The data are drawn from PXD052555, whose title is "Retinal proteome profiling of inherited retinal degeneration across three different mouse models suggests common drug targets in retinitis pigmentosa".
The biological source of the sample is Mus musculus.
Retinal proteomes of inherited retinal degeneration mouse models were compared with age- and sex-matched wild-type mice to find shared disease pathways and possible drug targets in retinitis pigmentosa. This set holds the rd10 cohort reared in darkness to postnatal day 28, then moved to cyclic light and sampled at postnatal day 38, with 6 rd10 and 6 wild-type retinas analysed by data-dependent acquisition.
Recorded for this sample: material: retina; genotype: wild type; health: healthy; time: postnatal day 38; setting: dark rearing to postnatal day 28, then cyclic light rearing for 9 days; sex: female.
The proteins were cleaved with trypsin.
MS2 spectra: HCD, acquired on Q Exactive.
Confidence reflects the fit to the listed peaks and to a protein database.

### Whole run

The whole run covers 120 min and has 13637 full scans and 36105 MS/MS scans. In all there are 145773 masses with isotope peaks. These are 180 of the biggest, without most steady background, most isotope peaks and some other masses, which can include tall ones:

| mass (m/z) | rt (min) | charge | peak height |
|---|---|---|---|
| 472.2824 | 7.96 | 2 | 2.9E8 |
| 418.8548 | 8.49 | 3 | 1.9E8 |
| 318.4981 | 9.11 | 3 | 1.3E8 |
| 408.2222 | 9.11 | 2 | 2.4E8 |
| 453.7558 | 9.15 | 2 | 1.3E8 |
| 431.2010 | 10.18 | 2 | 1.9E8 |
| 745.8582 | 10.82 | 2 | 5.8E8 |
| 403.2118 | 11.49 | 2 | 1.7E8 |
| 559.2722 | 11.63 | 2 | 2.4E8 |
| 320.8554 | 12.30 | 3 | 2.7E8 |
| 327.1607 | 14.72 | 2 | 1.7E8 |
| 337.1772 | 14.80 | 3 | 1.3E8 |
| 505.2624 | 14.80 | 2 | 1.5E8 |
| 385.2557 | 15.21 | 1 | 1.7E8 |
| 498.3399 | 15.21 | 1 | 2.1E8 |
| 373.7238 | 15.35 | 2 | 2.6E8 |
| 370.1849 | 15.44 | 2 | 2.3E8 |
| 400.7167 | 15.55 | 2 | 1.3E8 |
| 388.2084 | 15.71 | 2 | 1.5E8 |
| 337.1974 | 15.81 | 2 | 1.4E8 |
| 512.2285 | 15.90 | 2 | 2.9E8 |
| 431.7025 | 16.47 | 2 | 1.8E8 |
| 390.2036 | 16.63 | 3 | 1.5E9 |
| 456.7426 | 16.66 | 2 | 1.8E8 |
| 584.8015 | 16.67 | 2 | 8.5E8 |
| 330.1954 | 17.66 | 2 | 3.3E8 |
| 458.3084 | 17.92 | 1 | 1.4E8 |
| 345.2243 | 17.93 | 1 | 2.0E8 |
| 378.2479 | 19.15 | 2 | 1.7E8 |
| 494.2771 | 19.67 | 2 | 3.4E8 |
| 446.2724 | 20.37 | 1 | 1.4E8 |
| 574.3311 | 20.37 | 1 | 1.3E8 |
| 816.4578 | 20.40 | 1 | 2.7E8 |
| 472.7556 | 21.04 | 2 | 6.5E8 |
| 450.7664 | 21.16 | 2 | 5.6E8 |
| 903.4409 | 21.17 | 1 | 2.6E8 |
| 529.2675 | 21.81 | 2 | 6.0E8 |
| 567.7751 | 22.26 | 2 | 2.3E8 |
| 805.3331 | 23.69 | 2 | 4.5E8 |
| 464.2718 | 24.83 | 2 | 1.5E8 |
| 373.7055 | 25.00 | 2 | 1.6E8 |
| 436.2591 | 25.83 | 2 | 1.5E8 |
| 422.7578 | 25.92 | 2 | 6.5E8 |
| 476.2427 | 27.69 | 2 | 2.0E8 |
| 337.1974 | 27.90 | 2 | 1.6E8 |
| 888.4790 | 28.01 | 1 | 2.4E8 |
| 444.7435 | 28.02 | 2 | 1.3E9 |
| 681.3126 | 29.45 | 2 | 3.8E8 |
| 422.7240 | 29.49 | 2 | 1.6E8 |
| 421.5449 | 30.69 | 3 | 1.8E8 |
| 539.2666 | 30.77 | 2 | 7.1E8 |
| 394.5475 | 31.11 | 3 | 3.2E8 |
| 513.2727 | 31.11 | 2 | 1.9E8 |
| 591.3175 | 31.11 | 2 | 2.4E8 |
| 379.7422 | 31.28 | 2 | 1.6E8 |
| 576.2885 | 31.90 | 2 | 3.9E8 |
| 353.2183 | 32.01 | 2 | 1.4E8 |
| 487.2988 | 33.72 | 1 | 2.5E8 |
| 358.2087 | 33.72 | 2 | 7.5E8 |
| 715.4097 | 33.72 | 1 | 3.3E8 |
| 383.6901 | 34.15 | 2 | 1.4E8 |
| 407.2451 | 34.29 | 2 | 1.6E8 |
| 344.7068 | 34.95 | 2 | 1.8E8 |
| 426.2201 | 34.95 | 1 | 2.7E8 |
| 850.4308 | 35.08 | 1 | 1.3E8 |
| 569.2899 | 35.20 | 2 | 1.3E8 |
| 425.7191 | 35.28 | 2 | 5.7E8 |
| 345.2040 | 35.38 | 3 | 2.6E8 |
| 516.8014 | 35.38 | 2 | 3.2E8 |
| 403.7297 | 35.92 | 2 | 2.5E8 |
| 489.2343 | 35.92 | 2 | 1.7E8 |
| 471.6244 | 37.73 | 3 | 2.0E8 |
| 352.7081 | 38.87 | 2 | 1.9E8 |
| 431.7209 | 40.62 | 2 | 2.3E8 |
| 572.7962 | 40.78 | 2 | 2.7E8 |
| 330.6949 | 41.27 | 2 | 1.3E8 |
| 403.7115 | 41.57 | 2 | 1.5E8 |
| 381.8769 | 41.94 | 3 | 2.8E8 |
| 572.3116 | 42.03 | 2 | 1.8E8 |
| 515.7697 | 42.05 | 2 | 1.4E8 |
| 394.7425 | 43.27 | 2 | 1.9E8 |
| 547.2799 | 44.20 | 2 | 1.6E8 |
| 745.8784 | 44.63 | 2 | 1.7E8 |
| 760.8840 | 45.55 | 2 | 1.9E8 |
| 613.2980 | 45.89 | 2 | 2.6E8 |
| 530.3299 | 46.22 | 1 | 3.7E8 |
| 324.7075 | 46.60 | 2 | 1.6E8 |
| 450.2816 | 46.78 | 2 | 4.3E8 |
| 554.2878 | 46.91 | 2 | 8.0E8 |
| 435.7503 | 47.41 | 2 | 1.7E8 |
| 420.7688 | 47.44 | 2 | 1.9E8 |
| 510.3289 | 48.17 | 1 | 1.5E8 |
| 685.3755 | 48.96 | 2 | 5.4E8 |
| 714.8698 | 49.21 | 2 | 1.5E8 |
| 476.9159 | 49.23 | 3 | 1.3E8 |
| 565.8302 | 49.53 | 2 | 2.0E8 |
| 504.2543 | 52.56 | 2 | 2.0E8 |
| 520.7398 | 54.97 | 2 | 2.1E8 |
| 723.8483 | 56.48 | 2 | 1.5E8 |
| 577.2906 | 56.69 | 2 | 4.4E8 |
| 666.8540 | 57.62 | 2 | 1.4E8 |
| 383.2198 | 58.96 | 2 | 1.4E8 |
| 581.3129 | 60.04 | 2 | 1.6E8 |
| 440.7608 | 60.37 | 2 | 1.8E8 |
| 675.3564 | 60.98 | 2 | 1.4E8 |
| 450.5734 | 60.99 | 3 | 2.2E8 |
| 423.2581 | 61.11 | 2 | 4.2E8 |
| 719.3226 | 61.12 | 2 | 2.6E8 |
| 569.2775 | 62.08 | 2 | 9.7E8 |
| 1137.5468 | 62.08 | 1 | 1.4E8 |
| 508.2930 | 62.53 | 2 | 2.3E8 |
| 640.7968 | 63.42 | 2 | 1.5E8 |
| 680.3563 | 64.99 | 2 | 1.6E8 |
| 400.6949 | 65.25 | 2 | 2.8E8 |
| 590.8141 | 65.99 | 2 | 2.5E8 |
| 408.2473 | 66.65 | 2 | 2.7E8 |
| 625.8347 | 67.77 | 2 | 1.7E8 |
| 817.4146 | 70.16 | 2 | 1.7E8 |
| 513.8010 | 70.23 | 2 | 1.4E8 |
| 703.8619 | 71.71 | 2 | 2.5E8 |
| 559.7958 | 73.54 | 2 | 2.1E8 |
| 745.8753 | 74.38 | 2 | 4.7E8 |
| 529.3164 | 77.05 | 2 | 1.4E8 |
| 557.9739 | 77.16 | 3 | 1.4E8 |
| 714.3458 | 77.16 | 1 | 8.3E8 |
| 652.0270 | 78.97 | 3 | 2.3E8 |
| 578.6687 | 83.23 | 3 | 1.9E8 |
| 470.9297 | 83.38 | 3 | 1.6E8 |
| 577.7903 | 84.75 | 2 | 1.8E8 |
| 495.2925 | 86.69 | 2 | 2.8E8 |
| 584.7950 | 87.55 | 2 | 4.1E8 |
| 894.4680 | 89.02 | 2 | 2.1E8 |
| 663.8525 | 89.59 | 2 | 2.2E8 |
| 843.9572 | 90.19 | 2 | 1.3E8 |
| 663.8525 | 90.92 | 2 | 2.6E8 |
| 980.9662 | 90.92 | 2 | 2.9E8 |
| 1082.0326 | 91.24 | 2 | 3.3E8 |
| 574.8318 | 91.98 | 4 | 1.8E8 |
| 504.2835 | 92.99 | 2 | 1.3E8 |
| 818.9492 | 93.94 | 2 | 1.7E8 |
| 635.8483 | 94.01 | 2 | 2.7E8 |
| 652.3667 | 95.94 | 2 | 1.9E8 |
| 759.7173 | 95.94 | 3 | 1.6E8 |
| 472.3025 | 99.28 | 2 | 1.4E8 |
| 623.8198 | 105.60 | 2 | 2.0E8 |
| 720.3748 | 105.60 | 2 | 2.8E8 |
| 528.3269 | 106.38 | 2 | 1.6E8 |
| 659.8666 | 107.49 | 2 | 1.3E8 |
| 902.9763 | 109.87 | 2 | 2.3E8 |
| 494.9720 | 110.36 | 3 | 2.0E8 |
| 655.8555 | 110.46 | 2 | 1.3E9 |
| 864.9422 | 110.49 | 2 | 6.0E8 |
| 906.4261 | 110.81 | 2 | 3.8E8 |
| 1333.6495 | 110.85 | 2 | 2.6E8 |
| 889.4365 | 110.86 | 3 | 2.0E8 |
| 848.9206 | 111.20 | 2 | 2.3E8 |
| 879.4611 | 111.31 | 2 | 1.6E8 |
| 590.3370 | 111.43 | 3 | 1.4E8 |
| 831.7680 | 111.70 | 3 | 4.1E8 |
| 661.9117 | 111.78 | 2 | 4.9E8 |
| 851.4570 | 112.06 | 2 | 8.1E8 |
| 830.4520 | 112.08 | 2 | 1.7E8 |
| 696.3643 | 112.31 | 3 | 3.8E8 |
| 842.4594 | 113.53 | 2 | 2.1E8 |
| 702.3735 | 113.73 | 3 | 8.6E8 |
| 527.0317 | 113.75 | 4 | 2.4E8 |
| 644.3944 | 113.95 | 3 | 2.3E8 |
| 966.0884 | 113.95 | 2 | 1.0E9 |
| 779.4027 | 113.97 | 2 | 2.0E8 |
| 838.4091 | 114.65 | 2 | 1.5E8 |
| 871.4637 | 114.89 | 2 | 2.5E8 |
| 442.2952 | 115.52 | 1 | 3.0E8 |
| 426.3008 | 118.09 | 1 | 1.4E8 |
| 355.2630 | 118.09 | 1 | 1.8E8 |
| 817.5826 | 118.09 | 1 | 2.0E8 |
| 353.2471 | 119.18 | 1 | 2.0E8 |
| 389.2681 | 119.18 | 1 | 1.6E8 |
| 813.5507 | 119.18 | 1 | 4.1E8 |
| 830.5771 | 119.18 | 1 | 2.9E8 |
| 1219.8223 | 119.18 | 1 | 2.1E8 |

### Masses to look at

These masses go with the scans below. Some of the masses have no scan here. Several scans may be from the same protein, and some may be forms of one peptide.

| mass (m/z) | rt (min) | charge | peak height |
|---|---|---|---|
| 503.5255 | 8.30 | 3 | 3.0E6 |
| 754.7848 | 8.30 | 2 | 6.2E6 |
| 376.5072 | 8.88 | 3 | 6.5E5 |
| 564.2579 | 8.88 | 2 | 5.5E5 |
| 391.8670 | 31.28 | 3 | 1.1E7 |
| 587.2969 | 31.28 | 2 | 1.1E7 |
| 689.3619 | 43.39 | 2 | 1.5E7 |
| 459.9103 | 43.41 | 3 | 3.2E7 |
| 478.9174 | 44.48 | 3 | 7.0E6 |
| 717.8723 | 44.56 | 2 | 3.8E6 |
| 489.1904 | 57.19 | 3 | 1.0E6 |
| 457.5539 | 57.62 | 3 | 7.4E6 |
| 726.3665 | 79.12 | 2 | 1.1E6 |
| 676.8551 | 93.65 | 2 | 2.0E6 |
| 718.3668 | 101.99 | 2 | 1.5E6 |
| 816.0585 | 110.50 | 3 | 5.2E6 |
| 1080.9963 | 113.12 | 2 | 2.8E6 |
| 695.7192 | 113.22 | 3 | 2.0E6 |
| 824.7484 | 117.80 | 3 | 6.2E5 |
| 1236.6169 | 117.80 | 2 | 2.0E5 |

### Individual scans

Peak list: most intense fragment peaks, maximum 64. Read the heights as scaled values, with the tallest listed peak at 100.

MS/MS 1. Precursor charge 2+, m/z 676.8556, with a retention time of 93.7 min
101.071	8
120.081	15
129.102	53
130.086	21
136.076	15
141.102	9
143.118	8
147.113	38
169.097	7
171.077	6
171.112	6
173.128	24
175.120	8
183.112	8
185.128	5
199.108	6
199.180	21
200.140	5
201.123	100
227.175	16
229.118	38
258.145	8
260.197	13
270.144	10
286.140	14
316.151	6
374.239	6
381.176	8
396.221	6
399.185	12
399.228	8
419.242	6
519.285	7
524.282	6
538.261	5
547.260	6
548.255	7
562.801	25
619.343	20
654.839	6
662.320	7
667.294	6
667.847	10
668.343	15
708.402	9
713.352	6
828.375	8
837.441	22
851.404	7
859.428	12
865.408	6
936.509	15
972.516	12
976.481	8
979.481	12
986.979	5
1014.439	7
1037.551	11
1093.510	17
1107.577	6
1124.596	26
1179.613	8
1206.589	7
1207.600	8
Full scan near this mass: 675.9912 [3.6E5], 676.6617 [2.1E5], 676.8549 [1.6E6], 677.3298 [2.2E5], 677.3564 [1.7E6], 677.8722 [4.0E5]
What each peak is:
147.11: y(1) +K
260.20: y(2) +L
374.24: y(3) +N
837.44: y(7)
936.51: y(8) +V
1037.55: y(9) +T
519.29: y(9)^2
1124.60: y(10) +S
562.80: y(10)^2
619.34: y(11)^2 +L
229.12: b(2) +DL
316.15: b(3) +S
667.29: b(6) +TVE[+21.9819]
851.40: b(8) +AL
979.48: b(9) +Q
1093.51: b(10) +N
1206.59: b(11) +L
129.10: y(1)-18
130.09: y(1)-17
1107.58: y(10)-17
399.19: b(4)-18
201.12: a(2)
667.85: prec-18^2
668.34: prec-17^2
185.13: internal-AL
101.07: imm. Q
1207.60: b(11) isotope
Suggested sequence: DLSTVEALQNLK + a sodium ion in place of a proton (+21.982 Da) (site open) (prob. 90%)
Source protein: Acidic leucine-rich nuclear phosphoprotein 32 family member E (Anp32e, P97822)

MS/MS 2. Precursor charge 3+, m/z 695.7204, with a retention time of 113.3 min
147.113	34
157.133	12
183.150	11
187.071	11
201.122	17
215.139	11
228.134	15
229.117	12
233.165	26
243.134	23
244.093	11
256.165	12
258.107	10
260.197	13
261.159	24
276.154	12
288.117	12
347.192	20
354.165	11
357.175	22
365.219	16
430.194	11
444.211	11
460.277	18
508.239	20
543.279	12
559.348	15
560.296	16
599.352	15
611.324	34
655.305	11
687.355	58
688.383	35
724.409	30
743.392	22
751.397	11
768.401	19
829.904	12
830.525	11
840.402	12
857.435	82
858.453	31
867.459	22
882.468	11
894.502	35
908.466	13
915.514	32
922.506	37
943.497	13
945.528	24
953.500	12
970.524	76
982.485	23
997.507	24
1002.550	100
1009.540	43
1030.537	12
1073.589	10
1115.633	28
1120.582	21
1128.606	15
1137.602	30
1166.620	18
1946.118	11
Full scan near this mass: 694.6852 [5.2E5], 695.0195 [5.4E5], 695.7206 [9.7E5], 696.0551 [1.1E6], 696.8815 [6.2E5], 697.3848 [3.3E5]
What each peak is:
147.11: y(1) +K
276.15: y(2) +E
347.19: y(3) +A
460.28: y(4) +L
559.35: y(5) +V
688.38: y(6) +E
915.51: y(9) +GGL
1002.55: y(10) +S
1115.63: y(11) +I
743.39: b(6)
857.44: b(7) +N
970.52: b(8) +I
840.40: b(7)-17
953.50: b(8)-17
228.13: internal-GGL
357.18: internal-GGLE
430.19: internal-LSDN
Suggested sequence: [+57.0215]-KLELSDNIISGGLEVLAEK (prob. 55%) / KLE[+57.0215]LSDNIISGGLEVLAEK (prob. 5%) / KLELSD[+57.0215]NIISGGLEVLAEK (prob. 5%)
Source protein: Acidic leucine-rich nuclear phosphoprotein 32 family member E (Anp32e, P97822), if the peptide is right

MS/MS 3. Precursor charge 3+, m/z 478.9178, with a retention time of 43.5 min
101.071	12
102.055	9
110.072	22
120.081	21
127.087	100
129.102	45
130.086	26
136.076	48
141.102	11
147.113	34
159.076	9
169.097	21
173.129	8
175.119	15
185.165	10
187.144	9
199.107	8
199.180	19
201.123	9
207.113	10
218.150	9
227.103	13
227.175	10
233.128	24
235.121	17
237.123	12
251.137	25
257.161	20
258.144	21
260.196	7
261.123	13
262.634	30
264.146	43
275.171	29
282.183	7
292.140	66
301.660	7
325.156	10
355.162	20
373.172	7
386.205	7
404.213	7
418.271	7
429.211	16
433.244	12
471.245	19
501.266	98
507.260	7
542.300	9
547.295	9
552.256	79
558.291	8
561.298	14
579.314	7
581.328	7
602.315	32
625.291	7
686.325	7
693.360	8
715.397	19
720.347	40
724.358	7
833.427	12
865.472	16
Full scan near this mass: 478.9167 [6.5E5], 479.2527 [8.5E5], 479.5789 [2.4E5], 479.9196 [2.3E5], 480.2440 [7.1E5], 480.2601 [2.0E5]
What each peak is:
147.11: y(1) +K
275.17: y(2) +Q
404.21: y(3) +E
501.27: y(4) +P
251.14: y(4)^2
602.32: y(5) +T
301.66: y(5)^2
715.40: y(6) +L
292.14: b(2) +[+57.0215]-PH
552.26: b(4) +PY
325.16: b(5)^2 +P
720.35: b(6) +A
833.43: b(7) +L
129.10: y(1)-18
130.09: y(1)-17
257.16: y(2)-18
258.14: y(2)-17
386.21: y(3)-18
865.47: y(8)-18
433.24: y(8)-18^2
507.26: b(9)-18^2
127.09: a(1)
264.15: a(2)
141.10: internal-PA-28
169.10: internal-PA
199.11: internal-TP
227.10: internal-PE
233.13: internal-PY-28
235.12: internal-HP
261.12: internal-PY
282.18: internal-PAL
355.16: internal-PEQ
429.21: internal-PYPA
542.30: internal-PYPAL
101.07: imm. Q
102.06: imm. E
110.07: imm. H
136.08: imm. Y
Suggested sequence: [+57.0215]-PHPYPALTPEQK (prob. 65%) / PH[+57.0215]PYPALTPEQK (prob. 10%)
Source protein: Fructose-bisphosphate aldolase A (Aldoa, P05064), if the peptide is right

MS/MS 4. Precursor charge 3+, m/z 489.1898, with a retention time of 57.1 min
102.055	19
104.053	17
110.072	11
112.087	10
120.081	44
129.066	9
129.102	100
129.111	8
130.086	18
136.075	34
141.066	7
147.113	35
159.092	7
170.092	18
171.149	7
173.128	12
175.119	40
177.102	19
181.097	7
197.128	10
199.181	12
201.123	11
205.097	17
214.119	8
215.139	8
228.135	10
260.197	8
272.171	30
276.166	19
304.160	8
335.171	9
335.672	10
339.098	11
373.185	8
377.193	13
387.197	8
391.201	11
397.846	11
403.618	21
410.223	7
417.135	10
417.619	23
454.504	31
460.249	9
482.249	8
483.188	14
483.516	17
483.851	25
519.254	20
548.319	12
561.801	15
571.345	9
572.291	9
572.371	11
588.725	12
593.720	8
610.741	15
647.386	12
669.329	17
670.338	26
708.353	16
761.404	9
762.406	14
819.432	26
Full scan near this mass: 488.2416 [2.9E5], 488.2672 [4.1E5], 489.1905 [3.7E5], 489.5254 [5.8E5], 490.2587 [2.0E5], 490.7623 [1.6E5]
What each peak is:
175.12: y(1) +R
276.17: y(2) +T
519.25: y(4) +NE
610.74: y(9)^2
387.20: y(3)-18
483.19: prec-18^3
483.52: prec-17^3
102.06: imm. E
104.05: imm. M
112.09: imm. R-17
136.08: imm. Y
483.85: prec-17^3 isotope
Suggested sequence: NMYEEEINETR and a calcium ion in place of two protons (+37.947 Da), position not fixed by the fragments (prob. 40%)
Source protein: Lamin-B1 (Lmnb1, P14733), if the peptide is right

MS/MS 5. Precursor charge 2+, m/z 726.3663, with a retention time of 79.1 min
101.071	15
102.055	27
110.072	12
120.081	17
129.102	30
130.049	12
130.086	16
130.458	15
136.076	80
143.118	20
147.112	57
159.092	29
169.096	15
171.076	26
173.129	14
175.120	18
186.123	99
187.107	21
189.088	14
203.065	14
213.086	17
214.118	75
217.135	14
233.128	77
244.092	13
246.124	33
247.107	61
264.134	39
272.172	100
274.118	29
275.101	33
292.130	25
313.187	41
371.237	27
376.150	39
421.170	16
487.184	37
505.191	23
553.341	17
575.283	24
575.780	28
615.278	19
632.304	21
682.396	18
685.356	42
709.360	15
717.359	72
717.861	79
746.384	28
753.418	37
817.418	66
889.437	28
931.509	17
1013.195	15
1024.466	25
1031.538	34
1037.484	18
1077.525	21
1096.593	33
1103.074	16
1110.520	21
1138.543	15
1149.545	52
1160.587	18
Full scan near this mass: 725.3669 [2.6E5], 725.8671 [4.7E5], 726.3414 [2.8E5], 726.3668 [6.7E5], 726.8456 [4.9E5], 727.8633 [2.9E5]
What each peak is:
175.12: y(1) +R
272.17: y(2) +P
371.24: y(3) +V
746.38: y(6) +EM[+15.9949]V
817.42: y(7) +A
1031.54: y(9) +TL
1160.59: y(10) +E
292.13: b(2) +QY
421.17: b(3) +E
553.34: y(5)-64
753.42: y(7)-64
1096.59: y(10)-64
274.12: b(2)-18
275.10: b(2)-17
505.19: b(4)-17
101.07: a(1)
264.13: a(2)
717.36: prec-18^2
717.86: prec-17^2
376.15: internal-EM[+15.9949]V
102.06: imm. E
136.08: imm. Y
Suggested sequence: QYETLAEM[+15.9949]VVPR (prob. 99%)
Source protein: V-type proton ATPase subunit C 1 (Atp6v1c1, Q9Z1G3)

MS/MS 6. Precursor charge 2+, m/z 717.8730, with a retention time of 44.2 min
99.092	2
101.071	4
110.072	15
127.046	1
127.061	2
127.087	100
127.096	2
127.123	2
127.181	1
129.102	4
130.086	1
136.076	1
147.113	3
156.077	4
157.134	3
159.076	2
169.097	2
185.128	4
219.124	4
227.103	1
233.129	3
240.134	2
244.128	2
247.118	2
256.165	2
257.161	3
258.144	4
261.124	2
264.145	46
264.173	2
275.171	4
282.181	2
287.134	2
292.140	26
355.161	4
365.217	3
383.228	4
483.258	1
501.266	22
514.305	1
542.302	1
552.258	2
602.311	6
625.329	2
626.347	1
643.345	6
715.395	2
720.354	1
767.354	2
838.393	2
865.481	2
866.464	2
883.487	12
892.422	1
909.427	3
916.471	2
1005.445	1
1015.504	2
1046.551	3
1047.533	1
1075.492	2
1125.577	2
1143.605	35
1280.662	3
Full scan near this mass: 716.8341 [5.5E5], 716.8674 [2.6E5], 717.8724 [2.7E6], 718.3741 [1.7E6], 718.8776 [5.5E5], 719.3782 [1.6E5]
What each peak is:
147.11: y(1) +K
275.17: y(2) +Q
501.27: y(4) +PE
602.31: y(5) +T
715.40: y(6) +L
883.49: y(8) +PA
1046.55: y(9) +Y
1143.61: y(10) +P
1280.66: y(11) +H
292.14: b(2) +[+57.0215]-PH
552.26: b(4) +PY
129.10: y(1)-18
130.09: y(1)-17
257.16: y(2)-18
258.14: y(2)-17
483.26: y(4)-18
865.48: y(8)-18
866.46: y(8)-17
916.47: b(8)-18
127.09: a(1)
264.15: a(2)
157.13: internal-AL-28
169.10: internal-PA
185.13: internal-AL
227.10: internal-PE
233.13: internal-PY-28
261.12: internal-PY
282.18: internal-PAL
355.16: internal-PEQ
383.23: internal-PALT
643.35: internal-PYPALT
101.07: imm. Q
110.07: imm. H
136.08: imm. Y
Suggested sequence: [+57.0215]-PHPYPALTPEQK (prob. 90%)
Source protein: Fructose-bisphosphate aldolase A (Aldoa, P05064)

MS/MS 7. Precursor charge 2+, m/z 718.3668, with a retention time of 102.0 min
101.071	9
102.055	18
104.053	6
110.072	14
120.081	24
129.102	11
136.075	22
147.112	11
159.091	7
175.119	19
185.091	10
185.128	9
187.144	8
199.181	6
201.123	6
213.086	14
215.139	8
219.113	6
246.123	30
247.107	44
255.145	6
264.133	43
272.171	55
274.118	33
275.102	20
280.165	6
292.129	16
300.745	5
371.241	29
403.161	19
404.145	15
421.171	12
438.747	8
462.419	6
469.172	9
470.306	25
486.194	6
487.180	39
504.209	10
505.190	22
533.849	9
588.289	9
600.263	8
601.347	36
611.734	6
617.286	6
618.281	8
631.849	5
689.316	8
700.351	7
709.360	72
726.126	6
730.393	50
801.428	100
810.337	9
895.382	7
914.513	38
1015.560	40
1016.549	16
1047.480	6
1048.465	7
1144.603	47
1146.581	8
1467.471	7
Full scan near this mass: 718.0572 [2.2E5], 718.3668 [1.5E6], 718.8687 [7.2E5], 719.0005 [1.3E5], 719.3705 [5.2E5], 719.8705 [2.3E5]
Against scan 5, this peptide measures about 16.00 Da lighter. Shared peaks include scan 5's b(2), b(3), y(1), y(2) and y(3). Shifted by that mass: that scan's y(6) to 730.39, y(7) to 801.43, y(9) to 1015.56, y(10) to 1144.60.
What each peak is:
175.12: y(1) +R
272.17: y(2) +P
371.24: y(3) +V
470.31: y(4) +V
601.35: y(5) +M
730.39: y(6) +E
801.43: y(7) +A
914.51: y(8) +L
1015.56: y(9) +T
1144.60: y(10) +E
292.13: b(2) +QY
421.17: b(3) +E
255.15: y(2)-17
274.12: b(2)-18
275.10: b(2)-17
403.16: b(3)-18
404.15: b(3)-17
504.21: b(4)-18
505.19: b(4)-17
617.29: b(5)-18
618.28: b(5)-17
689.32: b(6)-17
1047.48: b(9)-18
1048.47: b(9)-17
101.07: a(1)
264.13: a(2)
709.36: prec-18^2
185.13: internal-LA
187.14: internal-TL-28
215.14: internal-TL
102.06: imm. E
104.05: imm. M
136.08: imm. Y
Suggested sequence: QYETLAEMVVPR (prob. 99%)
Source protein: V-type proton ATPase subunit C 1 (Atp6v1c1, Q9Z1G3)

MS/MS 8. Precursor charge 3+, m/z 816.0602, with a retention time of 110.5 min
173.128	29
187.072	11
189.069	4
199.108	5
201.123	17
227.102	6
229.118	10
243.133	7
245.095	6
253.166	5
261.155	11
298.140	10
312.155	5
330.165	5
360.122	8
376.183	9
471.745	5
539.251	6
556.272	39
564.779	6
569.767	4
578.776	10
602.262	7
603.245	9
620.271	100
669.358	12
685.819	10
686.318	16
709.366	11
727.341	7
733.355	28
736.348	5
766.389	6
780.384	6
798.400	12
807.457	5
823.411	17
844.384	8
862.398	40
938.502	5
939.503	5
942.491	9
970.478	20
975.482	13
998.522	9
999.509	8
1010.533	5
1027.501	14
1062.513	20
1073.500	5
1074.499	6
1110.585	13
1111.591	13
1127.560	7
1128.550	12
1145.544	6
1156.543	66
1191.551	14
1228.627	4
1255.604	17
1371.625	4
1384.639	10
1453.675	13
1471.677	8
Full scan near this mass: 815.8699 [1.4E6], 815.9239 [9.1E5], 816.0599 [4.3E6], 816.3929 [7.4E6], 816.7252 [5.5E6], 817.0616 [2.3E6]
What each peak is:
261.16: y(2) +NK
376.18: y(3) +D
620.27: y(5) +PM[+15.9949]
733.36: y(6) +L
862.40: y(7) +E
975.48: y(8) +I
1062.51: y(9) +S
1191.55: y(10) +E
709.37: b(5)
766.39: b(6) +G
823.41: b(7) +G
970.48: b(8) +F
1027.50: b(9) +G
1156.54: b(10) +E
578.78: b(10)^2
1255.60: b(11) +V
1471.68: b(13) +ES
736.35: b(13)^2
556.27: y(5)-64
602.26: y(5)-18
603.25: y(5)-17
669.36: y(6)-64
798.40: y(7)-64
844.38: y(7)-18
998.52: y(9)-64
1127.56: y(10)-64
253.17: b(2)-17
569.77: b(10)-18^2
1453.68: b(13)-18
727.34: b(13)-18^2
999.51: a(9)
1128.55: a(10)
173.13: internal-SI-28
187.07: internal-GE
201.12: internal-SI
229.12: internal-EV
243.13: internal-IE
245.10: internal-PM[+15.9949]
312.16: internal-ESI-18
330.17: internal-ESI
360.12: internal-PM[+15.9949]D
Suggested sequence: IREYFGGFGEVESIELPM[+15.9949]DNK (prob. 99%)
Source protein: Heterogeneous nuclear ribonucleoprotein D0 (Hnrnpd, Q60668)

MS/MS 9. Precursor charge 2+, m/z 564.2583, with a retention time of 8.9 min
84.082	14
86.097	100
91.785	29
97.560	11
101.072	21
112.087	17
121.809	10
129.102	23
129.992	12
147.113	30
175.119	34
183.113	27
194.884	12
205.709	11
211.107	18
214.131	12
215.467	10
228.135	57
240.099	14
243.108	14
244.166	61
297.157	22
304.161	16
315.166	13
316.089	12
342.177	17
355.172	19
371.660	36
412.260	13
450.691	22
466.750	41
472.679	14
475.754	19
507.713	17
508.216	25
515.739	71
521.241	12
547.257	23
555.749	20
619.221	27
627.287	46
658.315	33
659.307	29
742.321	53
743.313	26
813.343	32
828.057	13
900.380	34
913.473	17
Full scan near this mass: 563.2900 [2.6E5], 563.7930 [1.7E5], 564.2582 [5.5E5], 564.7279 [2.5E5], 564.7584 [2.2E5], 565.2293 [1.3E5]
What each peak is:
175.12: y(1) +R
304.16: y(2) +E
627.29: y(5) +GHE
742.32: y(6) +N[+0.9840]
371.66: y(6)^2
813.34: y(7) +A
900.38: y(8) +S
450.69: y(8)^2
507.71: y(9)^2 +N
228.14: b(2) +LN
315.17: b(3) +S
211.11: b(2)-17
297.16: b(3)-18
555.75: prec-17^2
86.10: imm. L/I
112.09: imm. R-17
Suggested sequence: LNSAN[+0.9840]GHEER (prob. 99%)
Source protein: RNA-binding protein 39 (Rbm39, Q8VH51)

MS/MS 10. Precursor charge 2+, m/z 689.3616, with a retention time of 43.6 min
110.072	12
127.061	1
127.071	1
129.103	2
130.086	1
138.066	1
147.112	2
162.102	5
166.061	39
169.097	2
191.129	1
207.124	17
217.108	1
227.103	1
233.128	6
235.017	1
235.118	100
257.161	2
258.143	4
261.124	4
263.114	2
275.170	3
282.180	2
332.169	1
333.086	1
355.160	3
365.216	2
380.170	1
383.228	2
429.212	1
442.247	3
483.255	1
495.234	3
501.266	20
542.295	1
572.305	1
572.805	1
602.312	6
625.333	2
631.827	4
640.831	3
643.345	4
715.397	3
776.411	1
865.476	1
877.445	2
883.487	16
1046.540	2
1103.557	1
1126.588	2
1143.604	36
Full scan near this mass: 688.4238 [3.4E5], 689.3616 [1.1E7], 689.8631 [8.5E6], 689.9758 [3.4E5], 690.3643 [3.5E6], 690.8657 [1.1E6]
Against scan 6, this peptide measures about 57.02 Da lighter. Shared peaks include that scan's y(1), y(2), y(4), y(5), y(6), y(8) and y(10). Moved by the same mass: that scan's b(2) to 235.12, b(4) to 495.23.
What each peak is:
147.11: y(1) +K
275.17: y(2) +Q
501.27: y(4) +PE
602.31: y(5) +T
715.40: y(6) +L
883.49: y(8) +PA
442.25: y(8)^2
1143.60: y(10) +PY
572.31: y(10)^2
640.83: y(11)^2 +H
235.12: b(2) +PH
332.17: b(3) +P
495.23: b(4) +Y
776.41: b(7) +PAL
1103.56: b(10) +TPE
129.10: y(1)-18
130.09: y(1)-17
257.16: y(2)-18
258.14: y(2)-17
483.26: y(4)-18
865.48: y(8)-18
631.83: y(11)-18^2
217.11: b(2)-18
207.12: a(2)
169.10: internal-PA
227.10: internal-PE
233.13: internal-PY-28
261.12: internal-PY
282.18: internal-PAL
355.16: internal-PEQ
383.23: internal-PALT
429.21: internal-PYPA
542.30: internal-PYPAL
643.35: internal-PYPALT
110.07: imm. H
572.81: y(10)^2 isotope
Suggested sequence: PHPYPALTPEQK (prob. 99%)
Source protein: Fructose-bisphosphate aldolase A (Aldoa, P05064)

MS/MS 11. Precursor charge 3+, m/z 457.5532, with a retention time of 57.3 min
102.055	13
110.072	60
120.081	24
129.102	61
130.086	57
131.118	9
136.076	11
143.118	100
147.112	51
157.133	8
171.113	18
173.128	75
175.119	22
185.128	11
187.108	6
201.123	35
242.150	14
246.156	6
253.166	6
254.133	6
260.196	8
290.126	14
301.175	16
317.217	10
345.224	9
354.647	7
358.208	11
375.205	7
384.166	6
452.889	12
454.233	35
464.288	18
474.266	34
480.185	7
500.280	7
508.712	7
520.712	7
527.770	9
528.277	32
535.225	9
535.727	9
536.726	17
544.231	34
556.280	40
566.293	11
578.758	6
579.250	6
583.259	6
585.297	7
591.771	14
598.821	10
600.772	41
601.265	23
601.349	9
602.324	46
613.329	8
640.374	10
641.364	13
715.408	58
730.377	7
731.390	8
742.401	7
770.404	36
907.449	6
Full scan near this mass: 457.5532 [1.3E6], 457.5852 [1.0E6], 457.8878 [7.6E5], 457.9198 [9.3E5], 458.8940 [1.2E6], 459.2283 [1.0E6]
What each peak is:
147.11: y(1) +K
508.71: y(10)^2
544.23: y(11)^2 +A
600.77: y(12)^2 +L
171.11: b(2) +GI
129.10: y(1)-18
130.09: y(1)-17
201.12: y(2)-17
535.23: y(11)-18^2
591.77: y(12)-18^2
143.12: a(2)
102.06: imm. E
535.73: y(11)-18^2 isotope
Suggested sequence: GILAADESTGSIAK with a calcium ion in place of two protons (+37.947 Da) (unlocalised) (prob. 40%)
Source protein: Fructose-bisphosphate aldolase A (Aldoa, P05064), if the peptide is right

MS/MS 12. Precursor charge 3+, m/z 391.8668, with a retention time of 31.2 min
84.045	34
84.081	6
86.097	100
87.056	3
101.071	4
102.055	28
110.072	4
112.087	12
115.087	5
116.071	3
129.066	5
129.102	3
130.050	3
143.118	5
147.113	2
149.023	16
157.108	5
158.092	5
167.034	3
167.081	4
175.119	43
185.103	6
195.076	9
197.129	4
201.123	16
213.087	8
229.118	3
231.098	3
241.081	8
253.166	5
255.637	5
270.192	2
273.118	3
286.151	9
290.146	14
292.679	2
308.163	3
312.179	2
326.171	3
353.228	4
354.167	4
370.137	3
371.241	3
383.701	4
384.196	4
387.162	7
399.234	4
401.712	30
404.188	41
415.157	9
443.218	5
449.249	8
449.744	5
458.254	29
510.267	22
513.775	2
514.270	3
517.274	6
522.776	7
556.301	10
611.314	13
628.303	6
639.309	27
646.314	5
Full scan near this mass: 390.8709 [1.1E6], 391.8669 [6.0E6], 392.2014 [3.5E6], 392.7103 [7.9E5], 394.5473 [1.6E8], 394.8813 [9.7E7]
What each peak is:
175.12: y(1) +R
290.15: y(2) +D
404.19: y(3) +N
517.27: y(4) +L
646.31: y(5) +E
401.71: y(6)^2 +R
458.25: y(7)^2 +L
522.78: y(8)^2 +E
157.11: y(1)-18
158.09: y(1)-17
273.12: y(2)-17
387.16: y(3)-17
628.30: y(5)-18
449.25: y(7)-18^2
449.74: y(7)-17^2
513.78: y(8)-18^2
241.08: b(2)-18
354.17: b(3)-18
510.27: b(4)-18
255.64: b(4)-18^2
639.31: b(5)-18
102.06: a(1)
231.10: a(2)
270.19: internal-LR
286.15: internal-RE
399.23: internal-ELR
84.05: imm. E-18
86.10: imm. L/I
87.06: imm. N
112.09: imm. R-17
Suggested sequence: EELRELNDR (prob. 99%)
Source protein: Lamin-B1 (Lmnb1, P14733) (or a close relative)

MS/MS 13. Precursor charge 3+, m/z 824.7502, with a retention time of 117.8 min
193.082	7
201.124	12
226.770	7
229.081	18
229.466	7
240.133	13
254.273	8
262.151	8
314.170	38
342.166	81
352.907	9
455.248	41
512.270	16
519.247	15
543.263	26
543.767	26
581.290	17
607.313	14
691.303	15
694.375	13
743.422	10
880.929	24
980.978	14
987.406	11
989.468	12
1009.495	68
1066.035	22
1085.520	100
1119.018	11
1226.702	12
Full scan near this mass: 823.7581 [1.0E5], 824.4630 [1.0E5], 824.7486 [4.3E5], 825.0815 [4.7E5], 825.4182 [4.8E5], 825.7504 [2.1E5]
What each peak is:
262.15: y(2) +SR
519.25: y(4) +QE
691.30: y(6) +GD
1085.52: y(10)
543.26: y(10)^2
607.31: y(11)^2 +K
880.93: y(16)^2
980.98: y(18)^2 +SI
1009.50: y(19)^2 +G
1066.04: y(20)^2 +L
229.08: b(2) +[+42.0106]-AD
342.17: b(3) +L
455.25: b(4) +L
512.27: b(5) +G
581.29: b(6)-18
694.38: b(7)-18
314.17: a(3)
201.12: internal-SI
543.77: y(10)^2 isotope
Suggested sequence: [+42.0106]-ADLLGSILSSMEKPPSLGDQESR (prob. 90%)
Source protein: Sperm-associated antigen 7 (Spag7, Q7TNE3)

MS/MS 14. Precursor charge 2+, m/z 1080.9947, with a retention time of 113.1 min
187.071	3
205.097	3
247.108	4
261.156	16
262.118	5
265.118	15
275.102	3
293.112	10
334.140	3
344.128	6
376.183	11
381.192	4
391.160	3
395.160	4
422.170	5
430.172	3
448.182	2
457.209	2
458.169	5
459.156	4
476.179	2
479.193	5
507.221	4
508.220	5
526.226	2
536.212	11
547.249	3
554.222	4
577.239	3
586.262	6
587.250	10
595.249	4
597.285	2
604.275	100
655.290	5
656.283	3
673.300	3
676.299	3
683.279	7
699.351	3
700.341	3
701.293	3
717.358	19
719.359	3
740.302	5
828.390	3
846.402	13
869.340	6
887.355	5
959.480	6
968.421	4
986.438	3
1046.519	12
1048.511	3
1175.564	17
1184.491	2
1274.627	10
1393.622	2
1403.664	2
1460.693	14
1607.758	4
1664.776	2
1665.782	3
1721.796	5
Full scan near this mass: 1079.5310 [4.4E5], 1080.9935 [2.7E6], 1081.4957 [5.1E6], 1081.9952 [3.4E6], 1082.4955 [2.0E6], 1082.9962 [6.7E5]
What each peak is:
261.16: y(2) +NK
376.18: y(3) +D
507.22: y(4) +M
604.28: y(5) +P
717.36: y(6) +L
846.40: y(7) +E
959.48: y(8) +I
1046.52: y(9) +S
1175.56: y(10) +E
1274.63: y(11) +V
1403.66: y(12) +E
1460.69: y(13) +G
1607.76: y(14) +F
1664.78: y(15) +G
1721.80: y(16) +G
293.11: b(2) +EY
554.22: b(5) +FGG
701.29: b(6) +F
887.36: b(8) +GE
586.26: y(5)-18
587.25: y(5)-17
699.35: y(6)-18
700.34: y(6)-17
828.39: y(7)-18
275.10: b(2)-18
422.17: b(3)-18
479.19: b(4)-18
536.21: b(5)-18
683.28: b(6)-18
740.30: b(7)-18
869.34: b(8)-18
968.42: b(9)-18
1184.49: b(11)-18
265.12: a(2)
526.23: a(5)
673.30: a(6)
187.07: internal-GE
205.10: internal-FG
262.12: internal-FGG
334.14: internal-FGE
344.13: internal-PMD
391.16: internal-GFGE
457.21: internal-LPMD
458.17: internal-PMDN
1665.78: y(15) isotope
Suggested sequence: EYFGGFGEVESIELPMDNK (prob. 99%)
Source protein: Heterogeneous nuclear ribonucleoprotein D0 (Hnrnpd, Q60668)

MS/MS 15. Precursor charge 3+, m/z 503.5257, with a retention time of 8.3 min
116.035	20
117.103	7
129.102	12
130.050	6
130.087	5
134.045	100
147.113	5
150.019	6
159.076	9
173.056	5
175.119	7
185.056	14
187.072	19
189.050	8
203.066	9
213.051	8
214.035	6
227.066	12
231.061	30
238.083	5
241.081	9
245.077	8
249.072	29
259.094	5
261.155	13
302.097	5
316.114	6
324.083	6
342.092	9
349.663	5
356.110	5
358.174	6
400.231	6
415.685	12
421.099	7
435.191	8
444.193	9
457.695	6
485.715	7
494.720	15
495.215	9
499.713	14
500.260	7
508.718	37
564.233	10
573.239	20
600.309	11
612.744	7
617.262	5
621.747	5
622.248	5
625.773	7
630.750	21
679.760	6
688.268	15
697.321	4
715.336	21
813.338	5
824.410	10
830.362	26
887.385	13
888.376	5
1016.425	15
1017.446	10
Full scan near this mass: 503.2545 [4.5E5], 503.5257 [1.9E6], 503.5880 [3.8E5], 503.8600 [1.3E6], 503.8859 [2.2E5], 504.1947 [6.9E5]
What each peak is:
134.05: y(1) +D
249.07: y(2) +D
400.23: b(3) +KRD
600.31: b(5) +AE
715.34: b(6) +D
358.17: b(6)^2
830.36: b(7) +D
415.69: b(7)^2
887.39: b(8) +G
444.19: b(8)^2
1016.43: b(9) +E
508.72: b(9)^2
573.24: b(10)^2 +E
630.75: b(11)^2 +D
688.27: b(12)^2 +D
116.04: y(1)-18
231.06: y(2)-18
697.32: b(6)-18
349.66: b(6)-17^2
813.34: b(7)-17
435.19: b(8)-18^2
499.71: b(9)-18^2
564.23: b(10)-18^2
621.75: b(11)-18^2
679.76: b(12)-17^2
159.08: internal-DA-28
173.06: internal-DG
187.07: internal-DA
227.07: internal-ED-18
241.08: internal-EE-18
245.08: internal-ED
259.09: internal-EE
302.10: internal-DGE
316.11: internal-DAE
622.25: b(11)-18^2 isotope
Suggested sequence: KRDAEDDGEEDDD (prob. 99%)
Source protein: Acidic leucine-rich nuclear phosphoprotein 32 family member E (Anp32e, P97822)

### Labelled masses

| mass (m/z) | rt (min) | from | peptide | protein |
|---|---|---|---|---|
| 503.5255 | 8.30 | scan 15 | KRDAEDDGEEDDD | Anp32e |
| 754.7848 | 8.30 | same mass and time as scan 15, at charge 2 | KRDAEDDGEEDDD | Anp32e |
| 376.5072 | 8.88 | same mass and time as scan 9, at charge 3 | LNSAN[+0.9840]GHEER | Rbm39 |
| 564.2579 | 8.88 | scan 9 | LNSAN[+0.9840]GHEER | Rbm39 |
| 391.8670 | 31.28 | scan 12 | EELRELNDR | Lmnb1 (or a close relative) |
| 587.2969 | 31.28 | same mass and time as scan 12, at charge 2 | EELRELNDR | Lmnb1 (or a close relative) |
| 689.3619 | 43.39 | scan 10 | PHPYPALTPEQK | Aldoa |
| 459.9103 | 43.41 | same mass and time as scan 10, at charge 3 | PHPYPALTPEQK | Aldoa |
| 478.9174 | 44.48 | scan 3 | [+57.0215]-PHPYPALTPEQK (uncertain) | Aldoa, if the peptide is right |
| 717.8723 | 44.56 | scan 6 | [+57.0215]-PHPYPALTPEQK | Aldoa |
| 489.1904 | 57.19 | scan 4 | NMYEEEINETR + a calcium ion in place of two protons (+37.947 Da) (site open) (only a guess) | Lmnb1, if the peptide is right |
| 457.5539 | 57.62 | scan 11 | GILAADESTGSIAK + a calcium ion in place of two protons (+37.947 Da) (site open) (only a guess) | Aldoa, if the peptide is right |
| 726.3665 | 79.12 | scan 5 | QYETLAEM[+15.9949]VVPR | Atp6v1c1 |
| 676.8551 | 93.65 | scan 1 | DLSTVEALQNLK with a sodium ion in place of a proton (+21.982 Da); the site is not settled | Anp32e |
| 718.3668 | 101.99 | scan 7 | QYETLAEMVVPR | Atp6v1c1 |
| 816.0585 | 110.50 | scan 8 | IREYFGGFGEVESIELPM[+15.9949]DNK | Hnrnpd |
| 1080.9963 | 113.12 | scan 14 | EYFGGFGEVESIELPMDNK | Hnrnpd |
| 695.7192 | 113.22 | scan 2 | [+57.0215]-KLELSDNIISGGLEVLAEK (uncertain) | Anp32e, if the peptide is right |
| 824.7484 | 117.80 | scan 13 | [+42.0106]-ADLLGSILSSMEKPPSLGDQESR | Spag7 |
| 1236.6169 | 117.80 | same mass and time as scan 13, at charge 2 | [+42.0106]-ADLLGSILSSMEKPPSLGDQESR | Spag7 |

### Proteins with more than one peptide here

- Scans 1 and 15: 2 peptides of Acidic leucine-rich nuclear phosphoprotein 32 family member E (Anp32e, P97822). These scans cover residues 102-113 and 248-260 of its 260 residues. Scan 2 may belong here too.
- Scans 8 and 14: 2 peptides of Heterogeneous nuclear ribonucleoprotein D0 (Hnrnpd, Q60668). These scans cover residues 198-218 of its 355 residues.